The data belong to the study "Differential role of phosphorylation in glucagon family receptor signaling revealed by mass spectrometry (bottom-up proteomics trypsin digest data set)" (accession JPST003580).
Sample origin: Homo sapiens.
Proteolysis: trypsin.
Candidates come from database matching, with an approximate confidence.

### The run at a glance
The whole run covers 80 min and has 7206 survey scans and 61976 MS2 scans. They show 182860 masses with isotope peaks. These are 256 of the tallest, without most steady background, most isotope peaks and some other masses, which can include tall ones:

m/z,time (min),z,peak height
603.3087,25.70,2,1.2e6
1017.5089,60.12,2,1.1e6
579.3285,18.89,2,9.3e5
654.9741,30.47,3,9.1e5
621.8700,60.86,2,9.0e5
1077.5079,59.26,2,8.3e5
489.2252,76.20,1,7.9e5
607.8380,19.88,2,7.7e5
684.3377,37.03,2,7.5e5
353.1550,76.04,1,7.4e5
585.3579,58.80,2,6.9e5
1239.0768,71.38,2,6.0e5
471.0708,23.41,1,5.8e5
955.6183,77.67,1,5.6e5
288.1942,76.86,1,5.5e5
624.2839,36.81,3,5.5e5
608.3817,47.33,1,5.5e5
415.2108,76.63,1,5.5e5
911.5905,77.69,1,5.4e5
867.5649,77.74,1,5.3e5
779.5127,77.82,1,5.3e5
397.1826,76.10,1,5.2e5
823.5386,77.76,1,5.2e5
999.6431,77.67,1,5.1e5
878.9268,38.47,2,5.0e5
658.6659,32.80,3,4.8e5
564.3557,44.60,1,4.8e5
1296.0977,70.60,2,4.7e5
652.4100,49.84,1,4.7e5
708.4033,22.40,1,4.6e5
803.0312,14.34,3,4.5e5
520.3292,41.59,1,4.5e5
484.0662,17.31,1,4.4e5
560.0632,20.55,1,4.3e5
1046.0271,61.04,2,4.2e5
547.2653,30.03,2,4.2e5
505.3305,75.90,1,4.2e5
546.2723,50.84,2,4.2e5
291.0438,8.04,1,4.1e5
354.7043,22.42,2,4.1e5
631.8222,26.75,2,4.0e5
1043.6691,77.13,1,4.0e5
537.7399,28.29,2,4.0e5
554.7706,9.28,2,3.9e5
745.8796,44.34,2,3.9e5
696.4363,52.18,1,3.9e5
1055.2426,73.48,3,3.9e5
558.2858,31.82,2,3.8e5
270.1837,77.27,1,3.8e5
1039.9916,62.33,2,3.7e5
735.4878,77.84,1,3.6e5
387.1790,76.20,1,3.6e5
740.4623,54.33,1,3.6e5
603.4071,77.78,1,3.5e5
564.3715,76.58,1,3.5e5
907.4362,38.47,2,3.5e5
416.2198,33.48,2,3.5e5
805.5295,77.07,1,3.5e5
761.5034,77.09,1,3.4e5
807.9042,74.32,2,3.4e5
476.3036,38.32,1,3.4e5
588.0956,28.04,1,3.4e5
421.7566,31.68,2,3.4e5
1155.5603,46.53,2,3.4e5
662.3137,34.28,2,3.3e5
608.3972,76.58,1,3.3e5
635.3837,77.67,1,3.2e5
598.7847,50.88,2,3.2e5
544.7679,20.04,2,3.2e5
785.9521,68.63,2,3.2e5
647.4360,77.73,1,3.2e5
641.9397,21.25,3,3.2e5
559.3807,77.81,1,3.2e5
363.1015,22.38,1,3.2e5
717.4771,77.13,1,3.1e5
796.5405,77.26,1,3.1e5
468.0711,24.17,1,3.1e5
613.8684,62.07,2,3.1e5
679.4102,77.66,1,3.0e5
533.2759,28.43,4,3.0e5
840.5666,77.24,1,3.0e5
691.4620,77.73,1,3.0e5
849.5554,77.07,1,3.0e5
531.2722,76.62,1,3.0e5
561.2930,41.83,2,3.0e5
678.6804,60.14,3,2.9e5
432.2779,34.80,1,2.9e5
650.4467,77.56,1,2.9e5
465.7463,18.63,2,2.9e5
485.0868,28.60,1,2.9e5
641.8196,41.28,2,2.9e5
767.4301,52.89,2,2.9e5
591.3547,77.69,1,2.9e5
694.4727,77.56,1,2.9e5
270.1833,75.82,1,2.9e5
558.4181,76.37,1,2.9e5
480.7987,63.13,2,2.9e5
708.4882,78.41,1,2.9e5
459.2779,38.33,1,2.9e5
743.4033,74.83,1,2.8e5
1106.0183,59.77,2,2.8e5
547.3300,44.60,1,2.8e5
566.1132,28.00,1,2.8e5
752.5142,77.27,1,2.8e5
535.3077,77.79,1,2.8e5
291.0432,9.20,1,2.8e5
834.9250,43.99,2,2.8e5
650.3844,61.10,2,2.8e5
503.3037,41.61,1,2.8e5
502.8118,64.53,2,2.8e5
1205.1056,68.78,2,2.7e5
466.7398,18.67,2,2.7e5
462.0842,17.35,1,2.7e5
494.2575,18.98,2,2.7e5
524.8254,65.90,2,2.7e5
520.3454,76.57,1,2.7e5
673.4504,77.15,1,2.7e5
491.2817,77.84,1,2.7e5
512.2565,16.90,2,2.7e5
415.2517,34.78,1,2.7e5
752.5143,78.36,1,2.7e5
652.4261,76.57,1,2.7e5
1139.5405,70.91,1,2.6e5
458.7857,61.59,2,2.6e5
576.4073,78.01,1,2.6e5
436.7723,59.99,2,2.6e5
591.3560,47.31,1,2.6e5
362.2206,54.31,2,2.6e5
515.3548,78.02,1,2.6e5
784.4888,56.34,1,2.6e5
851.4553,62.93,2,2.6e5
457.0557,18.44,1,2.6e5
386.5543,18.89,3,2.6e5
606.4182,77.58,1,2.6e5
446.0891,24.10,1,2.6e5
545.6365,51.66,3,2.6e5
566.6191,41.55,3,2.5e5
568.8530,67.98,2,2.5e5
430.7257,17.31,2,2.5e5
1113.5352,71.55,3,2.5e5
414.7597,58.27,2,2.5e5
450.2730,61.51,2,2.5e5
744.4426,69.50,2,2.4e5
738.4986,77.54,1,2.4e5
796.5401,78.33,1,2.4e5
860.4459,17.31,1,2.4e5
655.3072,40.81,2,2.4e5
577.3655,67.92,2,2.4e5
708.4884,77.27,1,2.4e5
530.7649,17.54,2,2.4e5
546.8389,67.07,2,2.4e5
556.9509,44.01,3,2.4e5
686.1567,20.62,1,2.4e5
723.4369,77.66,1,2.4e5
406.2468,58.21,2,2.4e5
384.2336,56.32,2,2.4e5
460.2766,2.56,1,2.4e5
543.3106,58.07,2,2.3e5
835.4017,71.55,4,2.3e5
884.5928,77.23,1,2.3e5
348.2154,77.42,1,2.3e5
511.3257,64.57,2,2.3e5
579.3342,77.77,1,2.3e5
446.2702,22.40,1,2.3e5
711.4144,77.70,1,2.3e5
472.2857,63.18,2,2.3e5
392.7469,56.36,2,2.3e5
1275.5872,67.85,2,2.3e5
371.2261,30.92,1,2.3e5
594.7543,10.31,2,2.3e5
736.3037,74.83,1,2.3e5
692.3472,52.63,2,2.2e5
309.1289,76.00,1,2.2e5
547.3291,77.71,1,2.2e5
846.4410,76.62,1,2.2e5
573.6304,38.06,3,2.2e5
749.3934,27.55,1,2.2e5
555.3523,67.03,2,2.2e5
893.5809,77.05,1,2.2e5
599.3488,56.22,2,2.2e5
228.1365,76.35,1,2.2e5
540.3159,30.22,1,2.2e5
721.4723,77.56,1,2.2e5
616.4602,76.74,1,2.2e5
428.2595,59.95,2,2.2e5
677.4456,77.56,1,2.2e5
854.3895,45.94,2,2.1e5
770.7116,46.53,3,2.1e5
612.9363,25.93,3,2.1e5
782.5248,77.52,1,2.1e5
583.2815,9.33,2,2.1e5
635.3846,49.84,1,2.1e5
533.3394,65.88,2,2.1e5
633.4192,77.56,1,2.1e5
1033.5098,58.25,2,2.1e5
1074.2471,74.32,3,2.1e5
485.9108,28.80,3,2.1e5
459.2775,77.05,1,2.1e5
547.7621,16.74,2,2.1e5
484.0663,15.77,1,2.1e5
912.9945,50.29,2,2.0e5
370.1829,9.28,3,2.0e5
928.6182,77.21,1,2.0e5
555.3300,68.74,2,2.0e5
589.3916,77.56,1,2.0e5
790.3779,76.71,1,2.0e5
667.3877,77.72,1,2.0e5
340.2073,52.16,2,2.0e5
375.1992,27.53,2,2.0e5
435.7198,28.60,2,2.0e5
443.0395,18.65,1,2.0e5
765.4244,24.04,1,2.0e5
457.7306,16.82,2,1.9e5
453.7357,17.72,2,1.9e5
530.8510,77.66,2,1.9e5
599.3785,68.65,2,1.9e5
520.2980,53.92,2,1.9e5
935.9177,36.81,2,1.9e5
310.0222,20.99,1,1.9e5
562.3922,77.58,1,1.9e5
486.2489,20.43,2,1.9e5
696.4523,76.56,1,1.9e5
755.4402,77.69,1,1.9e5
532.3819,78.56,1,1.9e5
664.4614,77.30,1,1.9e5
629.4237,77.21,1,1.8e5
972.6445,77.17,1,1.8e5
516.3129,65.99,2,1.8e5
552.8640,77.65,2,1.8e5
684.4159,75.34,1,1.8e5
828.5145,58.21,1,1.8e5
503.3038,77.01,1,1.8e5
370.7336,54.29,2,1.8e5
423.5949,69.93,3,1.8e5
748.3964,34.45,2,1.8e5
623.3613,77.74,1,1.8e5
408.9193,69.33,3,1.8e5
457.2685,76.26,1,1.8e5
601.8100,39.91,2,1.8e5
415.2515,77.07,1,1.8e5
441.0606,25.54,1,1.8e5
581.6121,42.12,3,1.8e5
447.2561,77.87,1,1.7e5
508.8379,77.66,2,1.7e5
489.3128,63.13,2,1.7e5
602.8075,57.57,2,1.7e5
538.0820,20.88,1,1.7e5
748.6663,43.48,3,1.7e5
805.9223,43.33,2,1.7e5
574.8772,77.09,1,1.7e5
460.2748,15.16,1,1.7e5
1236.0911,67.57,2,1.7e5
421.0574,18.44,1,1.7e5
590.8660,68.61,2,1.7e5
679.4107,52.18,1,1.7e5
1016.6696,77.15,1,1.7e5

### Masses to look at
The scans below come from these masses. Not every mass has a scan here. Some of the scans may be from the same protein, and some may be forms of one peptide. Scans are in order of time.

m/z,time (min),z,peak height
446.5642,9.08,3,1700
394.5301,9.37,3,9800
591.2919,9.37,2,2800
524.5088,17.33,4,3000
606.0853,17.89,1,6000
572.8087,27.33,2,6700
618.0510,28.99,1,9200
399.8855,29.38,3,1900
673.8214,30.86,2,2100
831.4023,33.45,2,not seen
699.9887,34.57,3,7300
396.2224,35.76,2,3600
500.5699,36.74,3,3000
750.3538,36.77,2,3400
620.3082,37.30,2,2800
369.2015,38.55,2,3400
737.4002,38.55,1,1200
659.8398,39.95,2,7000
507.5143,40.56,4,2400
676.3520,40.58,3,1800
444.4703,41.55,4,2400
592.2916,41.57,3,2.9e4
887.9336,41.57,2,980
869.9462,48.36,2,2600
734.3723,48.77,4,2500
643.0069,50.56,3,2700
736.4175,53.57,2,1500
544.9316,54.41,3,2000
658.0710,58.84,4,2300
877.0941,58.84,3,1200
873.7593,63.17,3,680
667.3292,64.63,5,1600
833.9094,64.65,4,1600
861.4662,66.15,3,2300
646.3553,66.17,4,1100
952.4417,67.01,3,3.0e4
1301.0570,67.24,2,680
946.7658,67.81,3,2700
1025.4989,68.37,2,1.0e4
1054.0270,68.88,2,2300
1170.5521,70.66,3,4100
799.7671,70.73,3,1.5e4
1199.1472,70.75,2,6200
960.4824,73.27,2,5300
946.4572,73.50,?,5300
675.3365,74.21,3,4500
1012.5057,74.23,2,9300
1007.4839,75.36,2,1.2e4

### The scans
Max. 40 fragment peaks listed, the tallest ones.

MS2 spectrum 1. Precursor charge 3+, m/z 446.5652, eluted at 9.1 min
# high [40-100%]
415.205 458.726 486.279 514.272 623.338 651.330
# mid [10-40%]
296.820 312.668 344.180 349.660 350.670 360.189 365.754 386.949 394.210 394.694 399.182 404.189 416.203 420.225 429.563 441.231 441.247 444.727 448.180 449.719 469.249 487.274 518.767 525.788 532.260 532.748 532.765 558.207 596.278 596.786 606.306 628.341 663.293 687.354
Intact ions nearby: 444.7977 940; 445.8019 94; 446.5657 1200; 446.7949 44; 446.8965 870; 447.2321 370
Peptide matches:
1. RSGNVHHQFQK (firm, 99%)
From: Serpin B4 (SERPINB4, P48594) (or a close relative)
Interpreted peaks: 344.180 y5++, 394.694 b7++, 404.189 int QFQ, 415.205 b4+, 449.719 b8-H2O++, 458.726 b8++, 486.279 a5+, 514.272 b5+, 532.260 b9++, 623.338 a6+, 651.330 b6+, 687.354 y5+

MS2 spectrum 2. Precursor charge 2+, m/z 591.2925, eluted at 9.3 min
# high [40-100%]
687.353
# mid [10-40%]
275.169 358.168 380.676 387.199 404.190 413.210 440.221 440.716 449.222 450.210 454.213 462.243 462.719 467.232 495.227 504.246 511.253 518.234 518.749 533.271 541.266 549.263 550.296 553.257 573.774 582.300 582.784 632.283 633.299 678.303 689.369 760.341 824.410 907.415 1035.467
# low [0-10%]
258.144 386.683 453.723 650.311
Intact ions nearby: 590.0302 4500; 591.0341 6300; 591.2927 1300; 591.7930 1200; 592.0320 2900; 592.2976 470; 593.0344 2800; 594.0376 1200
Against scan 1, this peptide measures about 156.10 Da lighter. The peaks in common include scan 1's y5+. Shifted by that mass, divided by the ion's charge: that scan's b5+ to 358.168 (b4+ here), b6+ to 495.227 (b5+ here), b8++ to 380.676 (b7++ here), b9++ to 454.213 (b8++ here).
Peptide matches:
1. SGNVHHQFQK (firm, 99%)
From: Serpin B4 (SERPINB4, P48594) (or a close relative)
Interpreted peaks: 258.144 y2-NH3+, 275.169 y2+, 358.168 b4+, 380.676 b7++, 404.190 y6-NH3++, 453.723 y7-NH3++, 454.213 b8++, 462.243 y7++, 467.232 a5+, 495.227 b5+, 518.234 b9++, 533.271 y4-NH3+, 550.296 y4+, 582.784 precursor-NH3++, 632.283 b6+, 687.353 y5+, 760.341 b7+, 824.410 y6+, 907.415 b8+, 1035.467 b9+

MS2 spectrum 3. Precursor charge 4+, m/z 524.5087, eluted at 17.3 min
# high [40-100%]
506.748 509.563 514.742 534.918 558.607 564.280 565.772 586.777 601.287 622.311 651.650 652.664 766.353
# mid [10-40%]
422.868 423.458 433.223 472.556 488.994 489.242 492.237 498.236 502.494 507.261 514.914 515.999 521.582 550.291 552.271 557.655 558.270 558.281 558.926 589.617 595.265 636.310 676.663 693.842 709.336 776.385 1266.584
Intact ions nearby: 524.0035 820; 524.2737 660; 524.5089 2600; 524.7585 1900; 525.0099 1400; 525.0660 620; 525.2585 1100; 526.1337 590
Peptide matches:
1. AATYHVDRSGNVHHQFQK (good, 90%)
From: Serpin B4 (SERPINB4, P48594) (or a close relative)
Interpreted peaks: 488.994 y16++++, 489.242 y16++++ isotope, 492.237 b9-H2O++, 506.748 y17++++, 550.291 y4+, 558.607 b15+++, 586.777 b11++, 636.310 b12++, 651.650 y16+++, 776.385 y13++

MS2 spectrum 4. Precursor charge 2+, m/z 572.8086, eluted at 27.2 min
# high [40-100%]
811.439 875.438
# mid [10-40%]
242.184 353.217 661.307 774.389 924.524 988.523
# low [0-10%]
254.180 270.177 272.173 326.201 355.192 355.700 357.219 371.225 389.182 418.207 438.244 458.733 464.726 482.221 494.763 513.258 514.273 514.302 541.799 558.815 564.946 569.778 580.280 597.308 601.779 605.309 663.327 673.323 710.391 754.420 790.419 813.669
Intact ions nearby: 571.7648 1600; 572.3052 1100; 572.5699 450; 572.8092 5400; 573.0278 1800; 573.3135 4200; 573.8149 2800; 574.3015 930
Peptide matches:
1. (+57.02)-VITIM(+15.99)QNPR (good, 85%)
From: Small ribosomal subunit protein uS13 (RPS18, P62269)
Interpreted peaks: 242.184 a2+, 270.177 b2+, 272.173 y2+, 353.217 b3-H2O+, 371.225 b3+, 389.182 int IM(+15.99)Q, 494.763 y8++, 514.273 y4+, 597.308 y5-CH4SO+, 661.307 y5+, 710.391 y6-CH4SO+, 774.389 y6+, 811.439 y7-CH4SO+, 875.438 y7+, 924.524 y8-CH4SO+, 988.523 y8+

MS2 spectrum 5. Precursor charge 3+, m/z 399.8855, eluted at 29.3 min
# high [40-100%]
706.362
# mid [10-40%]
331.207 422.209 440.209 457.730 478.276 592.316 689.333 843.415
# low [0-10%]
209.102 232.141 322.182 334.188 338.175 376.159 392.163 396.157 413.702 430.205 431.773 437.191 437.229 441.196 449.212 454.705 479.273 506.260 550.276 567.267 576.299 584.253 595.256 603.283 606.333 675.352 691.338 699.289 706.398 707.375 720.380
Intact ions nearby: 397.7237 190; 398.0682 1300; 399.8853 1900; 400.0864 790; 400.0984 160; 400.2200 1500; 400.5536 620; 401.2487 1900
Peptide matches:
1. (+57.02)-ILAHNNFVGR (fair, 70%)
From: Insulin-like growth factor 2 mRNA-binding protein 1 (IGF2BP1, Q9NZI8) (or a close relative), if the peptide is right
Interpreted peaks: 209.102 int AH, 232.141 y2+, 331.207 y3+, 376.159 int NNF, 413.702 y7-NH3++, 422.209 y7++, 449.212 y8-NH3++, 457.730 y8++, 478.276 y4+, 592.316 y5+, 606.333 b5+, 689.333 y6-NH3+, 706.362 y6+, 720.380 b6+, 843.415 y7+

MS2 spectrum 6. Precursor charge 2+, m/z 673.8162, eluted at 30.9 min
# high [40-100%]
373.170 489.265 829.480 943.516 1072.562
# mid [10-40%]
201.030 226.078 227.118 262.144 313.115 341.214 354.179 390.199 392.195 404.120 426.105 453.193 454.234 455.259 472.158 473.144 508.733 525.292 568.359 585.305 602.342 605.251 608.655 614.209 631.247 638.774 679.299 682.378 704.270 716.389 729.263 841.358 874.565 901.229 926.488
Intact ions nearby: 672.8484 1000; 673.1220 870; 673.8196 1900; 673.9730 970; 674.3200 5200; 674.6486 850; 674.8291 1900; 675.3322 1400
Peptide matches:
1. (+57.02)-GC(+57.02)ENLNIVQDK (good, 85%)
From: FMR1-interacting protein NUFIP2 (NUFIP2, Q7Z417)
Interpreted peaks: 262.144 y2+, 341.214 int LNI, 373.170 y3-NH3+, 390.199 y3+, 404.120 b3+, 455.259 int NLNI, 489.265 y4+, 602.342 y5+, 631.247 b5+, 716.389 y6+, 829.480 y7+, 841.358 b7-NH3+, 926.488 y8-NH3+, 943.516 y8+, 1072.562 y9+

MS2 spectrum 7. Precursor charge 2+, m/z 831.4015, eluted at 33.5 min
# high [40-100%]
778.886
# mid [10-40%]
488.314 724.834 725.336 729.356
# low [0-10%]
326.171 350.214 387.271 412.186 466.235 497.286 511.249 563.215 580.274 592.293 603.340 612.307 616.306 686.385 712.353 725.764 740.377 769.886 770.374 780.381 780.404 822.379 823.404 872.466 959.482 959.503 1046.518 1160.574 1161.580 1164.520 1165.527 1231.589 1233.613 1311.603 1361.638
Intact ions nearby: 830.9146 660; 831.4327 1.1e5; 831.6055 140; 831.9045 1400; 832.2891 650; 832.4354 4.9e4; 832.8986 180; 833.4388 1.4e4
Peptide matches:
1. VLHFDQVTENTTEK at M+1 (fair, 80%)
From: Serpin B4 (SERPINB4, P48594), if the peptide is right
Interpreted peaks: 350.214 b3+, 497.286 b4+, 592.293 y5+, 612.307 b5+, 724.834 y12++, 725.336 y12++ isotope, 740.377 b6+, 822.379 y7+, 1164.520 y10+, 1165.527 y10+ isotope, 1311.603 y11+

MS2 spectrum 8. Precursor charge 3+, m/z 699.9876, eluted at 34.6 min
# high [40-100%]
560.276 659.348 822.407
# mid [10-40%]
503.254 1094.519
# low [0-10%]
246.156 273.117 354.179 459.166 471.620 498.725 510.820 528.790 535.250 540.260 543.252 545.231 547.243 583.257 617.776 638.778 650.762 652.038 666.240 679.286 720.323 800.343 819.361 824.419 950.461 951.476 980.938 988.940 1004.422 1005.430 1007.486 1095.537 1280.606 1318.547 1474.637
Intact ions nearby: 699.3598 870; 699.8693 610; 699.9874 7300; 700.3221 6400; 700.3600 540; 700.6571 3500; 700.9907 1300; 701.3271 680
Peptide matches: unassigned

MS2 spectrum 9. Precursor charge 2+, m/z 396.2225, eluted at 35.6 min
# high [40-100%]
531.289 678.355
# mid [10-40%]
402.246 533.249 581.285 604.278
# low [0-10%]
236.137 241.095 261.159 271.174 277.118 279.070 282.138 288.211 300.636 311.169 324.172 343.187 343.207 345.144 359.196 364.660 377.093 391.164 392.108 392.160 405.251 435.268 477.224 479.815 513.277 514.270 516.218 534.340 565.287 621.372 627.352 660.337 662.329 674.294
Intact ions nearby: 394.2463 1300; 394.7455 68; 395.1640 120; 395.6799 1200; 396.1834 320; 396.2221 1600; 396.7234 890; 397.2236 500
Peptide matches: unknown

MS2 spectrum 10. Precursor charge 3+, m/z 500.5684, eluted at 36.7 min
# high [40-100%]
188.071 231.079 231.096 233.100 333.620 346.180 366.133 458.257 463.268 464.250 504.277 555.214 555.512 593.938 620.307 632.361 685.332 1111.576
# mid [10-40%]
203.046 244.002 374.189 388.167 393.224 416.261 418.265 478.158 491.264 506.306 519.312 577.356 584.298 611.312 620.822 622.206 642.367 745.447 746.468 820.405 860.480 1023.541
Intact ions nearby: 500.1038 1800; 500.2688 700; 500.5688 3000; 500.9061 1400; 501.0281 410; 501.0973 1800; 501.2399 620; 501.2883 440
Peptide matches:
1. MEESYDLKDTLR (firm, 99%)
From: Serpin B4 (SERPINB4, P48594)
Interpreted peaks: 233.100 a2+, 458.257 int LKDT, 504.277 y4+, 611.312 y10-H2O++, 620.307 y10++, 622.206 b5-H2O+, 632.361 y5+, 745.447 y6+, 860.480 y7+, 1023.541 y8+

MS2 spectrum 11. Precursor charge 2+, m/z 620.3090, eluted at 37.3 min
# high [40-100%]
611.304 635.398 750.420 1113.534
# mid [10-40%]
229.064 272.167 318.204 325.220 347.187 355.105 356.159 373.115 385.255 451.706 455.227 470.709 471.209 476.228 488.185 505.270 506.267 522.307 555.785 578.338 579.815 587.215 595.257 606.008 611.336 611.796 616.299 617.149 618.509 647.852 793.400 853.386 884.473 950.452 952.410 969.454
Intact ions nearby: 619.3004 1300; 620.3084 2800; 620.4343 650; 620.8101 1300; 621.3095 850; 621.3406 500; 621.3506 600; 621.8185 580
Peptide matches:
1. ETC(+57.02)VDLHLPR (firm, 99%)
From: Serpin B4 (SERPINB4, P48594)
Interpreted peaks: 272.167 y2+, 318.204 y5++, 373.115 b3-H2O+, 385.255 y3+, 505.270 y8++, 522.307 y4+, 555.785 y9++, 587.215 b5-H2O+, 611.304 precursor-H2O++, 611.796 precursor-NH3++, 635.398 y5+, 750.420 y6+, 950.452 b8-H2O+

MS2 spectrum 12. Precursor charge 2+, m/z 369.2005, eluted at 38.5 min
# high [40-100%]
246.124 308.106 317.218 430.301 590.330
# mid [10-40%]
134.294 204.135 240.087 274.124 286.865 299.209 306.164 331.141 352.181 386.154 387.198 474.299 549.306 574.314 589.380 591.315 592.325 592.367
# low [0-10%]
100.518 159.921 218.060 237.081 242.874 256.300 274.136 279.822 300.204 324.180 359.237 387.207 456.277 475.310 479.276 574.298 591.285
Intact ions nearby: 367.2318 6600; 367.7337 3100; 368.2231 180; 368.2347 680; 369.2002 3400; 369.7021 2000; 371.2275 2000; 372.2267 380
Peptide matches:
1. AMAFLGK (good, 90%)
From: Protein sel-1 homolog 1 (SEL1L, Q9UBV2) (or a close relative)
Interpreted peaks: 204.135 y2+, 246.124 a3+, 274.124 b3+, 299.209 y3-H2O+, 317.218 y3+, 591.285 b6+

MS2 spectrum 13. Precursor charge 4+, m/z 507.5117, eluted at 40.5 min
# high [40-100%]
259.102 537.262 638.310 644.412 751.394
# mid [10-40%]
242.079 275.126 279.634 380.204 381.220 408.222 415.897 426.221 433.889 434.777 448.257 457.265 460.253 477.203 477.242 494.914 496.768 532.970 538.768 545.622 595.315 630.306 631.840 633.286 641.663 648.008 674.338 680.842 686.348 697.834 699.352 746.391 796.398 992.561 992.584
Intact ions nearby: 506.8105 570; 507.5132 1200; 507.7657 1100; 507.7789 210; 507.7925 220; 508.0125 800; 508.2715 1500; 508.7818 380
Peptide matches:
1. SGNVHHQFQKLLTEFNK (good, 90%)
From: Serpin B4 (SERPINB4, P48594) (or a close relative)
Interpreted peaks: 242.079 b3-NH3+, 259.102 b3+, 408.222 y3+, 426.221 b11+++, 457.265 int LLTE, 537.262 y4+, 638.310 y5+, 751.394 y6+

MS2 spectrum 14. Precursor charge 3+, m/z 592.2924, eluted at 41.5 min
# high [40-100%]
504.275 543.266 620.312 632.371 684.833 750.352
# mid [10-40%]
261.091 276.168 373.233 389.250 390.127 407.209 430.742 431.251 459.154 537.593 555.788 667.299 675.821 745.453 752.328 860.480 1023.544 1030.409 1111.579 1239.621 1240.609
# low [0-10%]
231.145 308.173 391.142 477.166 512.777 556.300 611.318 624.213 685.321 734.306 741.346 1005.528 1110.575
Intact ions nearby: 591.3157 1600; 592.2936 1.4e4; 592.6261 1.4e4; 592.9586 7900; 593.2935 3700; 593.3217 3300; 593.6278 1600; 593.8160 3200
Against scan 10, this peptide measures about 275.17 Da heavier. The peaks in common include that scan's y4+, y5+, y6+, y7+, y8+ and y10++.
Peptide matches:
1. FKMEESYDLKDTLR (firm, 99%)
From: Serpin B4 (SERPINB4, P48594)
Interpreted peaks: 261.091 int ME, 276.168 b2+, 308.173 y5-NH3++, 373.233 y6++, 389.250 y3+, 407.209 b3+, 430.742 y7++, 477.166 int MEES, 504.275 y4+, 543.266 y13+++, 555.788 y9++, 620.312 y10++, 632.371 y5+, 675.821 y11-H2O++, 684.833 y11++, 734.306 b6-H2O+, 741.346 y12-H2O++, 745.453 y6+, 750.352 y12++, 752.328 b6+, 860.480 y7+, 1005.528 y8-H2O+, 1023.544 y8+, 1030.409 b8+, 1110.575 y9+, 1239.621 y10+

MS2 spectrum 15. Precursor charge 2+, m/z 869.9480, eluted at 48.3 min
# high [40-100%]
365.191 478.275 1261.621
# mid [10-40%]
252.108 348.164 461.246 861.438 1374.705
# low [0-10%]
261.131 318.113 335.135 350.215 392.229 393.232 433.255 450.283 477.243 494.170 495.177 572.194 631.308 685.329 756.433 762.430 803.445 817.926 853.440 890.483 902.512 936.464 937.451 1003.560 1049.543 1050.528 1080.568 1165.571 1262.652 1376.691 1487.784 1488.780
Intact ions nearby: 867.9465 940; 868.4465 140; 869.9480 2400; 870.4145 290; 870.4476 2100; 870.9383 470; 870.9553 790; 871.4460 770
Peptide matches:
1. NHLLPDIVTC(+57.02)VQSSR (firm, 99%)
From: Cancer-related nucleoside-triphosphatase (NTPCR, Q9BSD7)
Interpreted peaks: 252.108 b2+, 348.164 b3-NH3+, 365.191 b3+, 450.283 a4+, 461.246 b4-NH3+, 477.243 y4+, 478.275 b4+, 631.308 y11++, 803.445 b7+, 861.438 precursor-NH3++, 902.512 b8+, 936.464 y8+, 1003.560 b9+, 1049.543 y9+, 1261.621 y11+, 1262.652 b11+, 1374.705 y12+, 1487.784 y13+, 1488.780 y13+ isotope

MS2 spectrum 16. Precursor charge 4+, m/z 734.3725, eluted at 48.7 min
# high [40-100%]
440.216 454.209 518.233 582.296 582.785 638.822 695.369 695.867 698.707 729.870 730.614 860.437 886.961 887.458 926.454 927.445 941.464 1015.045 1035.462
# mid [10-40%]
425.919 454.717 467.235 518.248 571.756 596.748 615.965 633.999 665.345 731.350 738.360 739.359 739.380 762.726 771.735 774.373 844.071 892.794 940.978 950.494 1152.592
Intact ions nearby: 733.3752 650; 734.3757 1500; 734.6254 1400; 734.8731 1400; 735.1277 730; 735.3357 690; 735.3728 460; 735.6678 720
Peptide matches:
1. SGNVHHQFQKLLTEFNKSTDAYELK (good, 90%)
From: Serpin B4 (SERPINB4, P48594) (or a close relative)
Interpreted peaks: 454.209 b8++, 454.717 y8-H2O++, 518.248 b9++, 582.296 b10++, 633.999 y16+++, 638.822 b11++, 695.369 b12++, 695.867 b12++ isotope, 729.870 precursor-H2O++++, 738.360 y6+, 892.794 y22+++, 926.454 y8+, 940.978 b16++, 950.494 y16++, 1035.462 b9+

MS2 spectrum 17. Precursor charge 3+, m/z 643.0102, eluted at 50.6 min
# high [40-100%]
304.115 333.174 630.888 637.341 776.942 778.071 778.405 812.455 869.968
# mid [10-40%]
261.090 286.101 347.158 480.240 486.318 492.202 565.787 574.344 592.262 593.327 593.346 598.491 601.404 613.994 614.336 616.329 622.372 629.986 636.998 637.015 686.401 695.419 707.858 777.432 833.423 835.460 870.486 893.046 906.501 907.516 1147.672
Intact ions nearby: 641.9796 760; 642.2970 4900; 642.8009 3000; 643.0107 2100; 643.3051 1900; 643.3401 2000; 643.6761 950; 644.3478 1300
Peptide matches:
1. STDAYELKIANKLFGEK (firm, 99%)
From: Serpin B4 (SERPINB4, P48594) (or a close relative)
Interpreted peaks: 286.101 b3-H2O+, 304.115 b3+, 333.174 y3+, 480.240 y4+, 574.344 y10++, 593.327 y5+, 613.994 y16+++, 622.372 y11-NH3++, 630.888 y11++, 637.015 precursor-H2O+++, 637.341 precursor-NH3+++, 686.401 y12-H2O++, 695.419 y12++, 776.942 y13++, 812.455 y14++, 835.460 y7+, 869.968 y15++, 906.501 y8+, 1147.672 y10+

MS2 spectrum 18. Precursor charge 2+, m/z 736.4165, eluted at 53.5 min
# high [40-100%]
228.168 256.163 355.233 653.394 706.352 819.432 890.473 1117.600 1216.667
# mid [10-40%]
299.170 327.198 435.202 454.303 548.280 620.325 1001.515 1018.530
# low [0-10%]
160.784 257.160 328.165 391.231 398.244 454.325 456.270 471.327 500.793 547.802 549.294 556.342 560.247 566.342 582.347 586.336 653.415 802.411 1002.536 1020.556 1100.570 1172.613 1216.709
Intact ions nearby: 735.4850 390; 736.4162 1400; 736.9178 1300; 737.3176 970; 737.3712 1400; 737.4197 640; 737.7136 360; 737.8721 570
Peptide matches:
1. (+57.02)-VVVVQAISALC(+57.02)QK (fair, 70%)
From: Coatomer subunit gamma-1 (COPG1, Q9Y678) (or a close relative), if the peptide is right
Interpreted peaks: 228.168 a2+, 256.163 b2+, 257.160 y2-H2O+, 299.170 int VQA, 355.233 b3+, 435.202 y3+, 454.303 b4+, 548.280 y4+, 653.394 b6+, 706.352 y6+, 802.411 y7-NH3+, 819.432 y7+, 890.473 y8+, 1001.515 y9-NH3+, 1018.530 y9+, 1100.570 y10-NH3+, 1117.600 y10+, 1216.667 y11+

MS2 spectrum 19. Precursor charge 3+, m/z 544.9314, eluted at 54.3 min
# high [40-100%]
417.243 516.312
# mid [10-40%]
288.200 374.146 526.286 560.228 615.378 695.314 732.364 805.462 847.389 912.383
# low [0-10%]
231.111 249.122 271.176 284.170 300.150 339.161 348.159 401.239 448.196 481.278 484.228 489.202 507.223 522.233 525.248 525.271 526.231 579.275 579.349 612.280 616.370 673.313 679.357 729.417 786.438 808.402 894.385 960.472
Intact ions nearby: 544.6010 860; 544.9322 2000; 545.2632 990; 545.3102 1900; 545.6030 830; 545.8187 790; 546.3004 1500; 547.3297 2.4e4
Peptide matches:
1. C(+57.02)NVWILDGDLYHK (firm, 99%)
From: Cytoplasmic dynein 1 light intermediate chain 1 (DYNC1LI1, Q9Y6G9) (or a close relative)
Interpreted peaks: 284.170 y2+, 374.146 b3+, 560.228 b4+, 673.313 b5+, 732.364 y6+, 847.389 y7+, 960.472 y8+

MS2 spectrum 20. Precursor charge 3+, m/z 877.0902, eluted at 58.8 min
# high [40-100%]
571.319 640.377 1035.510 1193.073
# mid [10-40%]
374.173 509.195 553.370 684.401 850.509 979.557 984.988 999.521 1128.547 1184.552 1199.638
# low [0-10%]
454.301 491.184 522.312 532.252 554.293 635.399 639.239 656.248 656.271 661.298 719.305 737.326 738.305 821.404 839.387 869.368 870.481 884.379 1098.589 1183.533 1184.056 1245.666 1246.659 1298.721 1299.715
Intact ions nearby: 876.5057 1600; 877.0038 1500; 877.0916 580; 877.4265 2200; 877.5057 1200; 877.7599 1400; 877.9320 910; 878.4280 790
Peptide matches:
1. LMEWTSLQNMRETC(+57.02)VDLHLPR (good, 90%)
From: Serpin B4 (SERPINB4, P48594)
Interpreted peaks: 374.173 b3+, 522.312 y4+, 635.399 y5+, 661.298 b5+, 984.988 y16++, 1035.510 y17++, 1128.547 y18++, 1184.056 y19-H2O++, 1184.552 y19-NH3++, 1193.073 y19++

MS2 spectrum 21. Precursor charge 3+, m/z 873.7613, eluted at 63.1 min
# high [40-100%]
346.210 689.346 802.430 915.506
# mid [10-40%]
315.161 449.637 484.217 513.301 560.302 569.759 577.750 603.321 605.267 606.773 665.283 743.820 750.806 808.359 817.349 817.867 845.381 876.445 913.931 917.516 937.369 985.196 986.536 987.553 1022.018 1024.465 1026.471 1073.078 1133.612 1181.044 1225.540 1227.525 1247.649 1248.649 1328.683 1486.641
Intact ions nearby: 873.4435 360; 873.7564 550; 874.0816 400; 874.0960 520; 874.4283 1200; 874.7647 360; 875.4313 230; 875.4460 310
Peptide matches:
1. SVQMMRQYNSFNFALLEDVQAK (firm, 99%)
From: Serpin B4 (SERPINB4, P48594)
Interpreted peaks: 315.161 b3+, 346.210 y3+, 560.302 y5+, 569.759 b9++, 689.346 y6+, 743.820 b12++, 802.430 y7+, 808.359 b13-H2O++, 817.349 b13++, 915.506 y8+, 986.536 y9+, 1022.018 y17++, 1024.465 b8+, 1133.612 y10+, 1225.540 b10+, 1247.649 y11+, 1486.641 b12+

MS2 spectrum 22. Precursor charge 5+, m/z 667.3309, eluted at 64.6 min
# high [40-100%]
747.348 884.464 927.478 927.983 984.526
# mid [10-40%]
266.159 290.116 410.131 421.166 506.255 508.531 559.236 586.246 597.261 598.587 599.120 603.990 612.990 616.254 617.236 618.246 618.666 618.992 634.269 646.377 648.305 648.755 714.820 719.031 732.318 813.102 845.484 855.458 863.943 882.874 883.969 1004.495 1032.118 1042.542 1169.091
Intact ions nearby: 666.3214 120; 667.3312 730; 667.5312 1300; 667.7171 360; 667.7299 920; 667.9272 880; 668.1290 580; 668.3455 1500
Peptide matches:
1. TMGMVNIFNGDADLSGMTWSHGLSVSKVLHK (good, 90%)
From: Serpin B4 (SERPINB4, P48594)
Interpreted peaks: 266.159 y2-H2O+, 290.116 b3+, 616.254 b6-H2O+, 617.236 b6-NH3+, 618.666 y17+++, 634.269 b6+, 646.377 y12++, 747.348 b7+, 855.458 y15++, 883.969 y16++, 884.464 y16++ isotope, 927.478 y17++, 927.983 y17++ isotope

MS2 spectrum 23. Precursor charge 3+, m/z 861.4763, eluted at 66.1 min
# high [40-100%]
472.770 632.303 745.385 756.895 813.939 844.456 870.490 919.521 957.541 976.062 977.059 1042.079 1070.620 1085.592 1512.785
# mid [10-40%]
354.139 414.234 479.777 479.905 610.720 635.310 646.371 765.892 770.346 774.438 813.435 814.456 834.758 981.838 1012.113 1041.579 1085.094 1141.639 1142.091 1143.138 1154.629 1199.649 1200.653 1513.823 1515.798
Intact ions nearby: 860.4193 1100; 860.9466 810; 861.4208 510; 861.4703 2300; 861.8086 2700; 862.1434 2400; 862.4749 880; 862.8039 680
Peptide matches:
1. GKDLSMIVLLPNEIDGLQKLEEK (firm, 99%)
From: Serpin B4 (SERPINB4, P48594) (or a close relative)
Interpreted peaks: 414.234 b4+, 472.770 y8++, 632.303 b6+, 646.371 y5+, 745.385 b7+, 756.895 y13++, 774.438 y6+, 813.435 y14++, 813.939 y14++ isotope, 844.456 b8+, 870.490 y7-NH3+, 919.521 y16++, 957.541 b9+, 976.062 y17++, 1041.579 y18++, 1042.079 y18++ isotope, 1070.620 b10+, 1085.094 y19++, 1085.592 y19++ isotope, 1141.639 y20++, 1154.629 y10-H2O+, 1512.785 y13+

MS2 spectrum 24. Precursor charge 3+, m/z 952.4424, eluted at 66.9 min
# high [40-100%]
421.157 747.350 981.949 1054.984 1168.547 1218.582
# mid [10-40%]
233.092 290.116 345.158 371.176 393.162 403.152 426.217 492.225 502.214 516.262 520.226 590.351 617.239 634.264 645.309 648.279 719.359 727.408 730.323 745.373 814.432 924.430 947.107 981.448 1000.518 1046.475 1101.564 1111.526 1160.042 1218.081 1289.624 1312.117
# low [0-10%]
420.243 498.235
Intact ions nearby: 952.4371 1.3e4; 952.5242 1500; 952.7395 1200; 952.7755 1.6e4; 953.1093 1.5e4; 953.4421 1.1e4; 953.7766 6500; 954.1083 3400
Relative to scan 22, the neutral mass is about 477.31 Da lighter. Recurring here: that scan's b3+, b6+ and b7+.
Peptide matches:
1. TMGMVNIFNGDADLSGMTWSHGLSVSK (firm, 99%)
From: Serpin B4 (SERPINB4, P48594)
Interpreted peaks: 233.092 b2+, 290.116 b3+, 345.158 int MVN, 393.162 a4+, 420.243 y4+, 421.157 b4+, 502.214 b5-H2O+, 520.226 b5+, 590.351 y6+, 617.239 b6-NH3+, 634.264 b6+, 719.359 a7+, 727.408 y7+, 730.323 b7-NH3+, 745.373 y14++, 747.350 b7+, 814.432 y8+, 924.430 y18++, 981.448 y19++, 981.949 y19++ isotope, 1000.518 y9+, 1046.475 y20-NH3++, 1054.984 y20++, 1101.564 y10+, 1111.526 y21++, 1160.042 y22-NH3++, 1168.547 y22++, 1218.081 y23++, 1218.582 y23++ isotope, 1289.624 y12+, 1312.117 y25++

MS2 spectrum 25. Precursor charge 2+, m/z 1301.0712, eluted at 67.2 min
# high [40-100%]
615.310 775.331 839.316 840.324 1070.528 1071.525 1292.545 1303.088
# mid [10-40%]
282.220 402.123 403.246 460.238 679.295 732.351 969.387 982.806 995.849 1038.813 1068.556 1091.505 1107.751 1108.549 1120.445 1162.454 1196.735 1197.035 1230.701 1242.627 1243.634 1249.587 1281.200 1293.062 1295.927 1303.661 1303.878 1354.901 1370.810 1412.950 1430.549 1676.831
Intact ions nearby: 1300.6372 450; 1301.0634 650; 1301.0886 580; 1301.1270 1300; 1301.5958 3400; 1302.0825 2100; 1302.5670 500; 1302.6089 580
Peptide matches:
1. TSEC(+57.02)DFVFEWETPVVC(+57.02)PDEVR (good, 90%)
From: Cation-independent mannose-6-phosphate receptor (IGF2R, P11717)
Interpreted peaks: 615.310 y5+, 775.331 y6+, 839.316 b7+, 1070.528 y9+, 1071.525 y9+ isotope, 1292.545 precursor-NH3++, 1430.549 b11+

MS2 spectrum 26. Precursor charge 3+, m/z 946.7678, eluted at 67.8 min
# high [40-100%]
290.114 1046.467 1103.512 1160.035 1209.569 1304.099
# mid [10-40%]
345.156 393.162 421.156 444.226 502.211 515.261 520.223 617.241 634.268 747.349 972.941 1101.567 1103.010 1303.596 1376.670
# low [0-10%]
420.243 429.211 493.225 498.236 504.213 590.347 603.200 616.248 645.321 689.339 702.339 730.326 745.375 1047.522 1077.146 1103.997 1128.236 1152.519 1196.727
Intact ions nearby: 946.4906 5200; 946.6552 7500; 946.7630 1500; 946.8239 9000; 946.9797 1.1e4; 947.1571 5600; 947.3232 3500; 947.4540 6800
Against scan 24, the neutral mass is about 17.02 Da lighter. Recurring here: scan 24's b4+, b5+, b6+, b7+, y4+, y6+, y10+ and y14++. Moved by the same mass, divided by the ion's charge: scan 24's y19++ to 972.941, y20++ to 1046.467, y21++ to 1103.010, y22++ to 1160.035, y23++ to 1209.569.
Peptide matches:
1. TMGMVNIFN(-17.03)GDADLSGMTWSHGLSVSK (fair, 70%)
From: Serpin B4 (SERPINB4, P48594), if the peptide is right
Interpreted peaks: 290.114 b3+, 345.156 int MVN, 393.162 a4+, 420.243 y4+, 421.156 b4+, 502.211 b5-H2O+, 520.223 b5+, 590.347 y6+, 616.248 b6-H2O+, 617.241 b6-NH3+, 634.268 b6+, 645.321 y12++, 730.326 b7-NH3+, 745.375 y14++, 747.349 b7+, 972.941 y19++, 1046.467 y20++, 1101.567 y10+, 1103.010 y21++, 1160.035 y22++, 1209.569 y23++, 1303.596 y25++, 1304.099 y25++ isotope, 1376.670 y13+

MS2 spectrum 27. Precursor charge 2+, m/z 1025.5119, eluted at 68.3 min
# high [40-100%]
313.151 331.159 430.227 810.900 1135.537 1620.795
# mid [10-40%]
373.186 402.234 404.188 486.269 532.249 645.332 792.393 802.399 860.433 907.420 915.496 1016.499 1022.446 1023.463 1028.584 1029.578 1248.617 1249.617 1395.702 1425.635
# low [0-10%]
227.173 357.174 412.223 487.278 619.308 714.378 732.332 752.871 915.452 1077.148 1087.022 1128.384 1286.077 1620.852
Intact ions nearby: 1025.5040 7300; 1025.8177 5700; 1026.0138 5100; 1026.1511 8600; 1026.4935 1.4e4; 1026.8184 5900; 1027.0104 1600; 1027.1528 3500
Peptide matches:
1. TTQVPQFILDDFIQNDR (firm, 99%)
From: ATP-dependent RNA helicase A (DHX9, Q08211)
Interpreted peaks: 227.173 int IL, 313.151 b3-H2O+, 331.159 b3+, 373.186 int PQF, 402.234 a4+, 404.188 y3+, 412.223 b4-H2O+, 430.227 b4+, 486.269 int PQFI, 532.249 y4+, 645.332 y5+, 714.378 int PQFILD, 792.393 y6+, 802.399 b7+, 810.900 y13++, 860.433 y14++, 907.420 y7+, 915.452 y15-H2O++, 915.496 b8+, 1016.499 precursor-H2O++, 1022.446 y8+, 1028.584 b9+, 1029.578 b9+ isotope, 1135.537 y9+, 1248.617 y10+, 1249.617 y10+ isotope, 1395.702 y11+, 1620.795 y13+

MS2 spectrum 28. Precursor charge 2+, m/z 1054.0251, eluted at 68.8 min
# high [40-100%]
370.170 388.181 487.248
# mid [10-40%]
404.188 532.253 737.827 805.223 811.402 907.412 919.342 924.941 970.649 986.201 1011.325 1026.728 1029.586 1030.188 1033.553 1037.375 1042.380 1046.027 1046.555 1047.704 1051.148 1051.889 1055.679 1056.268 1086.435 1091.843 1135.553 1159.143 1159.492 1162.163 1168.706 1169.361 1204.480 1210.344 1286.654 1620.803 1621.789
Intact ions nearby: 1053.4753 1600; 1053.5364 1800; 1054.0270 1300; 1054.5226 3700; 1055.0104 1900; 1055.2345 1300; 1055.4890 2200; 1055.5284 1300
Peptide matches:
1. (+57.02)-TTQVPQFILDDFIQNDR (tentative, 40%)
From: ATP-dependent RNA helicase A (DHX9, Q08211), if the peptide is right
Interpreted peaks: 370.170 b3-H2O+, 388.181 b3+, 404.188 y3+, 487.248 b4+, 532.253 y4+, 907.412 y7+, 1135.553 y9+, 1620.803 y13+

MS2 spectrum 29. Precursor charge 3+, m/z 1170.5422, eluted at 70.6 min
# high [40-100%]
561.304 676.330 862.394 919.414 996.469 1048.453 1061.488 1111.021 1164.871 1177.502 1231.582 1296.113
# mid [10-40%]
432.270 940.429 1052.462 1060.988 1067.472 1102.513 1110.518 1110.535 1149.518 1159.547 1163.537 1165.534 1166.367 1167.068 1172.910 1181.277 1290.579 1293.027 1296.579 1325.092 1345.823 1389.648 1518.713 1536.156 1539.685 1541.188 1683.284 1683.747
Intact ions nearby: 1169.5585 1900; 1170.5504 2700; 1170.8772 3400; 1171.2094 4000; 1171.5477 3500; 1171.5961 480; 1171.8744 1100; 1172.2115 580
Peptide matches:
1. YQAGREDELTITEGEWLEVIEEGDADEWVK (good, 90%)
From: F-BAR and double SH3 domains protein 1 (FCHSD1, Q86WN1)
Interpreted peaks: 561.304 y4+, 676.330 y5+, 862.394 y7+, 919.414 y8+, 996.469 b17++, 1048.453 y9+, 1052.462 b18-NH3++, 1060.988 b18++, 1110.518 b19++, 1163.537 b10+, 1164.871 precursor-NH3+++, 1165.534 y20-NH3++, 1167.068 b20++, 1177.502 y10+, 1231.582 b21++, 1290.579 y11+, 1296.113 b22++, 1389.648 y12+, 1518.713 y13+, 1539.685 b27++

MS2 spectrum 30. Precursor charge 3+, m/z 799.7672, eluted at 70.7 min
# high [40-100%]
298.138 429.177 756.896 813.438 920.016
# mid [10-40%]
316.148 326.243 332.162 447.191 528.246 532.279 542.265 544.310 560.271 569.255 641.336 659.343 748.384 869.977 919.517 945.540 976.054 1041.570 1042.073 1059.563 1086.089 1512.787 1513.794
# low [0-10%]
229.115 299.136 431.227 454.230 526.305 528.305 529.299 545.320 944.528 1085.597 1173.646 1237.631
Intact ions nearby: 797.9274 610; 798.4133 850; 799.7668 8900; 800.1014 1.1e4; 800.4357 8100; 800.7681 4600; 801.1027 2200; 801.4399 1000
Against scan 23, this peptide measures about 185.13 Da lighter. The peaks in common include scan 23's y13+, y13++, y14++, y16++, y17++ and y18++. Shifted by that mass: that scan's b7+ to 560.271 (b5+ here), b8+ to 659.343 (b6+ here).
Peptide matches:
1. DLSMIVLLPNEIDGLQKLEEK (good, 90%)
From: Serpin B4 (SERPINB4, P48594) (or a close relative)
Interpreted peaks: 229.115 b2+, 298.138 b3-H2O+, 316.148 b3+, 326.243 int IVL, 332.162 int LSM, 429.177 b4-H2O+, 431.227 int SMIV, 447.191 b4+, 454.230 int LPNE, 532.279 a5+, 542.265 b5-H2O+, 560.271 b5+, 569.255 int PNEID, 641.336 b6-H2O+, 659.343 b6+, 748.384 y13-NH3++, 756.896 y13++, 813.438 y14++, 869.977 y15++, 919.517 y16++, 920.016 y16++ isotope, 944.528 y8+, 976.054 y17++, 1041.570 y18++, 1042.073 y18++ isotope, 1059.563 y9+, 1512.787 y13+, 1513.794 y13+ isotope

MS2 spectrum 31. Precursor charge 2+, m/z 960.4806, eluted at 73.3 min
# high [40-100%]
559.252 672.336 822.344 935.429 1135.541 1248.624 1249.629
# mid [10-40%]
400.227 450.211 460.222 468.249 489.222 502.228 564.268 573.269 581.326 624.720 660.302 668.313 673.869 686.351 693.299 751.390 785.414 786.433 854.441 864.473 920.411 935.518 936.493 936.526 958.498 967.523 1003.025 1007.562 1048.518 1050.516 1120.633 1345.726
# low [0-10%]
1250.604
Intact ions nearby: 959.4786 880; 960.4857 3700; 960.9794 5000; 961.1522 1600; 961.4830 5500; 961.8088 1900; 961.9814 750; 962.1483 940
Peptide matches:
1. AIVDC(+57.02)IISIIEENSESK (firm, 99%)
From: Coatomer subunit gamma-1 (COPG1, Q9Y678)
Interpreted peaks: 450.211 y4+, 502.228 int DC(+57.02)II, 559.252 b5+, 564.268 y5+, 672.336 b6+, 693.299 y6+, 785.414 b7+, 822.344 y7+, 854.441 b8-H2O+, 935.429 y8+, 967.523 b9-H2O+, 1048.518 y9+, 1135.541 y10+, 1248.624 y11+, 1249.629 y11+ isotope

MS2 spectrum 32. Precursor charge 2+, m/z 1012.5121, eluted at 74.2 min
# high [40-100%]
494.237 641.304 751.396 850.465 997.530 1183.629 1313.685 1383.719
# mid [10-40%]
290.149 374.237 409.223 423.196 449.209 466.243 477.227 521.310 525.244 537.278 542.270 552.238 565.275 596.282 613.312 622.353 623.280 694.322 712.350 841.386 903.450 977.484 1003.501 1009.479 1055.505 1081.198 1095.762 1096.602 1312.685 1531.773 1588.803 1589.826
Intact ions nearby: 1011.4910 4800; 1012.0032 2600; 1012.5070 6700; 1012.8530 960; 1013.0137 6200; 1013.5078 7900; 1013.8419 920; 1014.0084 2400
Peptide matches:
1. FAAFGFAESVFVETFVQK (firm, 99%)
From: Epidermal retinol dehydrogenase 2 (SDR16C5, Q8N3Y7)
Interpreted peaks: 290.149 b3+, 374.237 y3+, 466.243 a5+, 494.237 b5+, 521.310 y4+, 613.312 a6+, 622.353 y5+, 641.304 b6+, 694.322 b7-H2O+, 712.350 b7+, 751.396 y6+, 841.386 b8+, 850.465 y7+, 903.450 y16++, 997.530 y8+, 1003.501 precursor-H2O++, 1009.479 b10-H2O+, 1096.602 y9+, 1183.629 y10+, 1312.685 y11+, 1313.685 y11+ isotope, 1383.719 y12+

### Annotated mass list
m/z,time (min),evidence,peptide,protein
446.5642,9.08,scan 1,RSGNVHHQFQK,SERPINB4 (or a close relative)
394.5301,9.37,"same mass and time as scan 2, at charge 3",SGNVHHQFQK,SERPINB4 (or a close relative)
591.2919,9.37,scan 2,SGNVHHQFQK,SERPINB4 (or a close relative)
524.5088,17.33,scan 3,AATYHVDRSGNVHHQFQK,SERPINB4 (or a close relative)
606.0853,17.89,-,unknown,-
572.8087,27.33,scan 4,(+57.02)-VITIM(+15.99)QNPR,RPS18
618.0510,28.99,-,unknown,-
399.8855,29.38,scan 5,(+57.02)-ILAHNNFVGR (uncertain),"IGF2BP1 (or a close relative), if the peptide is right"
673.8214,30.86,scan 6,(+57.02)-GC(+57.02)ENLNIVQDK,NUFIP2
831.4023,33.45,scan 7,VLHFDQVTENTTEK at M+1 (uncertain),"SERPINB4, if the peptide is right"
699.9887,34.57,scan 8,unknown,-
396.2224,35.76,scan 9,unknown,-
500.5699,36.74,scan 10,MEESYDLKDTLR,SERPINB4
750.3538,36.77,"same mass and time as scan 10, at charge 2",MEESYDLKDTLR,SERPINB4
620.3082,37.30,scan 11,ETC(+57.02)VDLHLPR,SERPINB4
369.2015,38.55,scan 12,AMAFLGK,SEL1L (or a close relative)
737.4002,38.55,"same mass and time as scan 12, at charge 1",AMAFLGK,SEL1L (or a close relative)
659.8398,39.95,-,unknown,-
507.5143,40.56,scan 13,SGNVHHQFQKLLTEFNK,SERPINB4 (or a close relative)
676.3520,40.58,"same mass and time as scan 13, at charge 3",SGNVHHQFQKLLTEFNK,SERPINB4 (or a close relative)
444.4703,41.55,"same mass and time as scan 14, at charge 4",FKMEESYDLKDTLR,SERPINB4
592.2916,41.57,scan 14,FKMEESYDLKDTLR,SERPINB4
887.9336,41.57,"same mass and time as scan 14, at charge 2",FKMEESYDLKDTLR,SERPINB4
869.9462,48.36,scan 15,NHLLPDIVTC(+57.02)VQSSR,NTPCR
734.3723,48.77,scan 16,SGNVHHQFQKLLTEFNKSTDAYELK,SERPINB4 (or a close relative)
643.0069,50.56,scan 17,STDAYELKIANKLFGEK,SERPINB4 (or a close relative)
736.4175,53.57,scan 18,(+57.02)-VVVVQAISALC(+57.02)QK (uncertain),"COPG1 (or a close relative), if the peptide is right"
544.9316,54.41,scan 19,C(+57.02)NVWILDGDLYHK,DYNC1LI1 (or a close relative)
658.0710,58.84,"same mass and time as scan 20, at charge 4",LMEWTSLQNMRETC(+57.02)VDLHLPR,SERPINB4
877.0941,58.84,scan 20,LMEWTSLQNMRETC(+57.02)VDLHLPR,SERPINB4
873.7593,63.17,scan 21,SVQMMRQYNSFNFALLEDVQAK,SERPINB4
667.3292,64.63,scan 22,TMGMVNIFNGDADLSGMTWSHGLSVSKVLHK,SERPINB4
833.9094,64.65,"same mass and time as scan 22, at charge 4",TMGMVNIFNGDADLSGMTWSHGLSVSKVLHK,SERPINB4
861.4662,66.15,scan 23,GKDLSMIVLLPNEIDGLQKLEEK,SERPINB4 (or a close relative)
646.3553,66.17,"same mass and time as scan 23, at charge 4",GKDLSMIVLLPNEIDGLQKLEEK,SERPINB4 (or a close relative)
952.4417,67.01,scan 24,TMGMVNIFNGDADLSGMTWSHGLSVSK,SERPINB4
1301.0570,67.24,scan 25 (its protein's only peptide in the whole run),TSEC(+57.02)DFVFEWETPVVC(+57.02)PDEVR,IGF2R (rests on one peptide)
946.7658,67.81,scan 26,TMGMVNIFN(-17.03)GDADLSGMTWSHGLSVSK (uncertain),"SERPINB4, if the peptide is right"
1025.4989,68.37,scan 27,TTQVPQFILDDFIQNDR,DHX9
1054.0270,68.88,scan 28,(+57.02)-TTQVPQFILDDFIQNDR (only a guess),"DHX9, if the peptide is right"
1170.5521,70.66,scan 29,YQAGREDELTITEGEWLEVIEEGDADEWVK,FCHSD1
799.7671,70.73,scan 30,DLSMIVLLPNEIDGLQKLEEK,SERPINB4 (or a close relative)
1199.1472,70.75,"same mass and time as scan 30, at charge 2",DLSMIVLLPNEIDGLQKLEEK,SERPINB4 (or a close relative)
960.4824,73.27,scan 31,AIVDC(+57.02)IISIIEENSESK,COPG1
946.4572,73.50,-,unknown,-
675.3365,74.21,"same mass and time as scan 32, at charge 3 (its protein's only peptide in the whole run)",FAAFGFAESVFVETFVQK,SDR16C5 (rests on one peptide)
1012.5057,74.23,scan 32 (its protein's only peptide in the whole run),FAAFGFAESVFVETFVQK,SDR16C5 (rests on one peptide)
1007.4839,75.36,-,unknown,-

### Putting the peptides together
- Scans 1, 2, 3, 10, 11, 13, 14, 16, 17, 20, 21, 22, 23, 24 and 30: 15 peptides of Serpin B4 (SERPINB4, P48594). These scans cover residues 70-111, 209-230, 238-260 and 266-331 of its 390 residues. 8 of the peptides could also come from a close relative. Scans 7 and 26 may belong here too.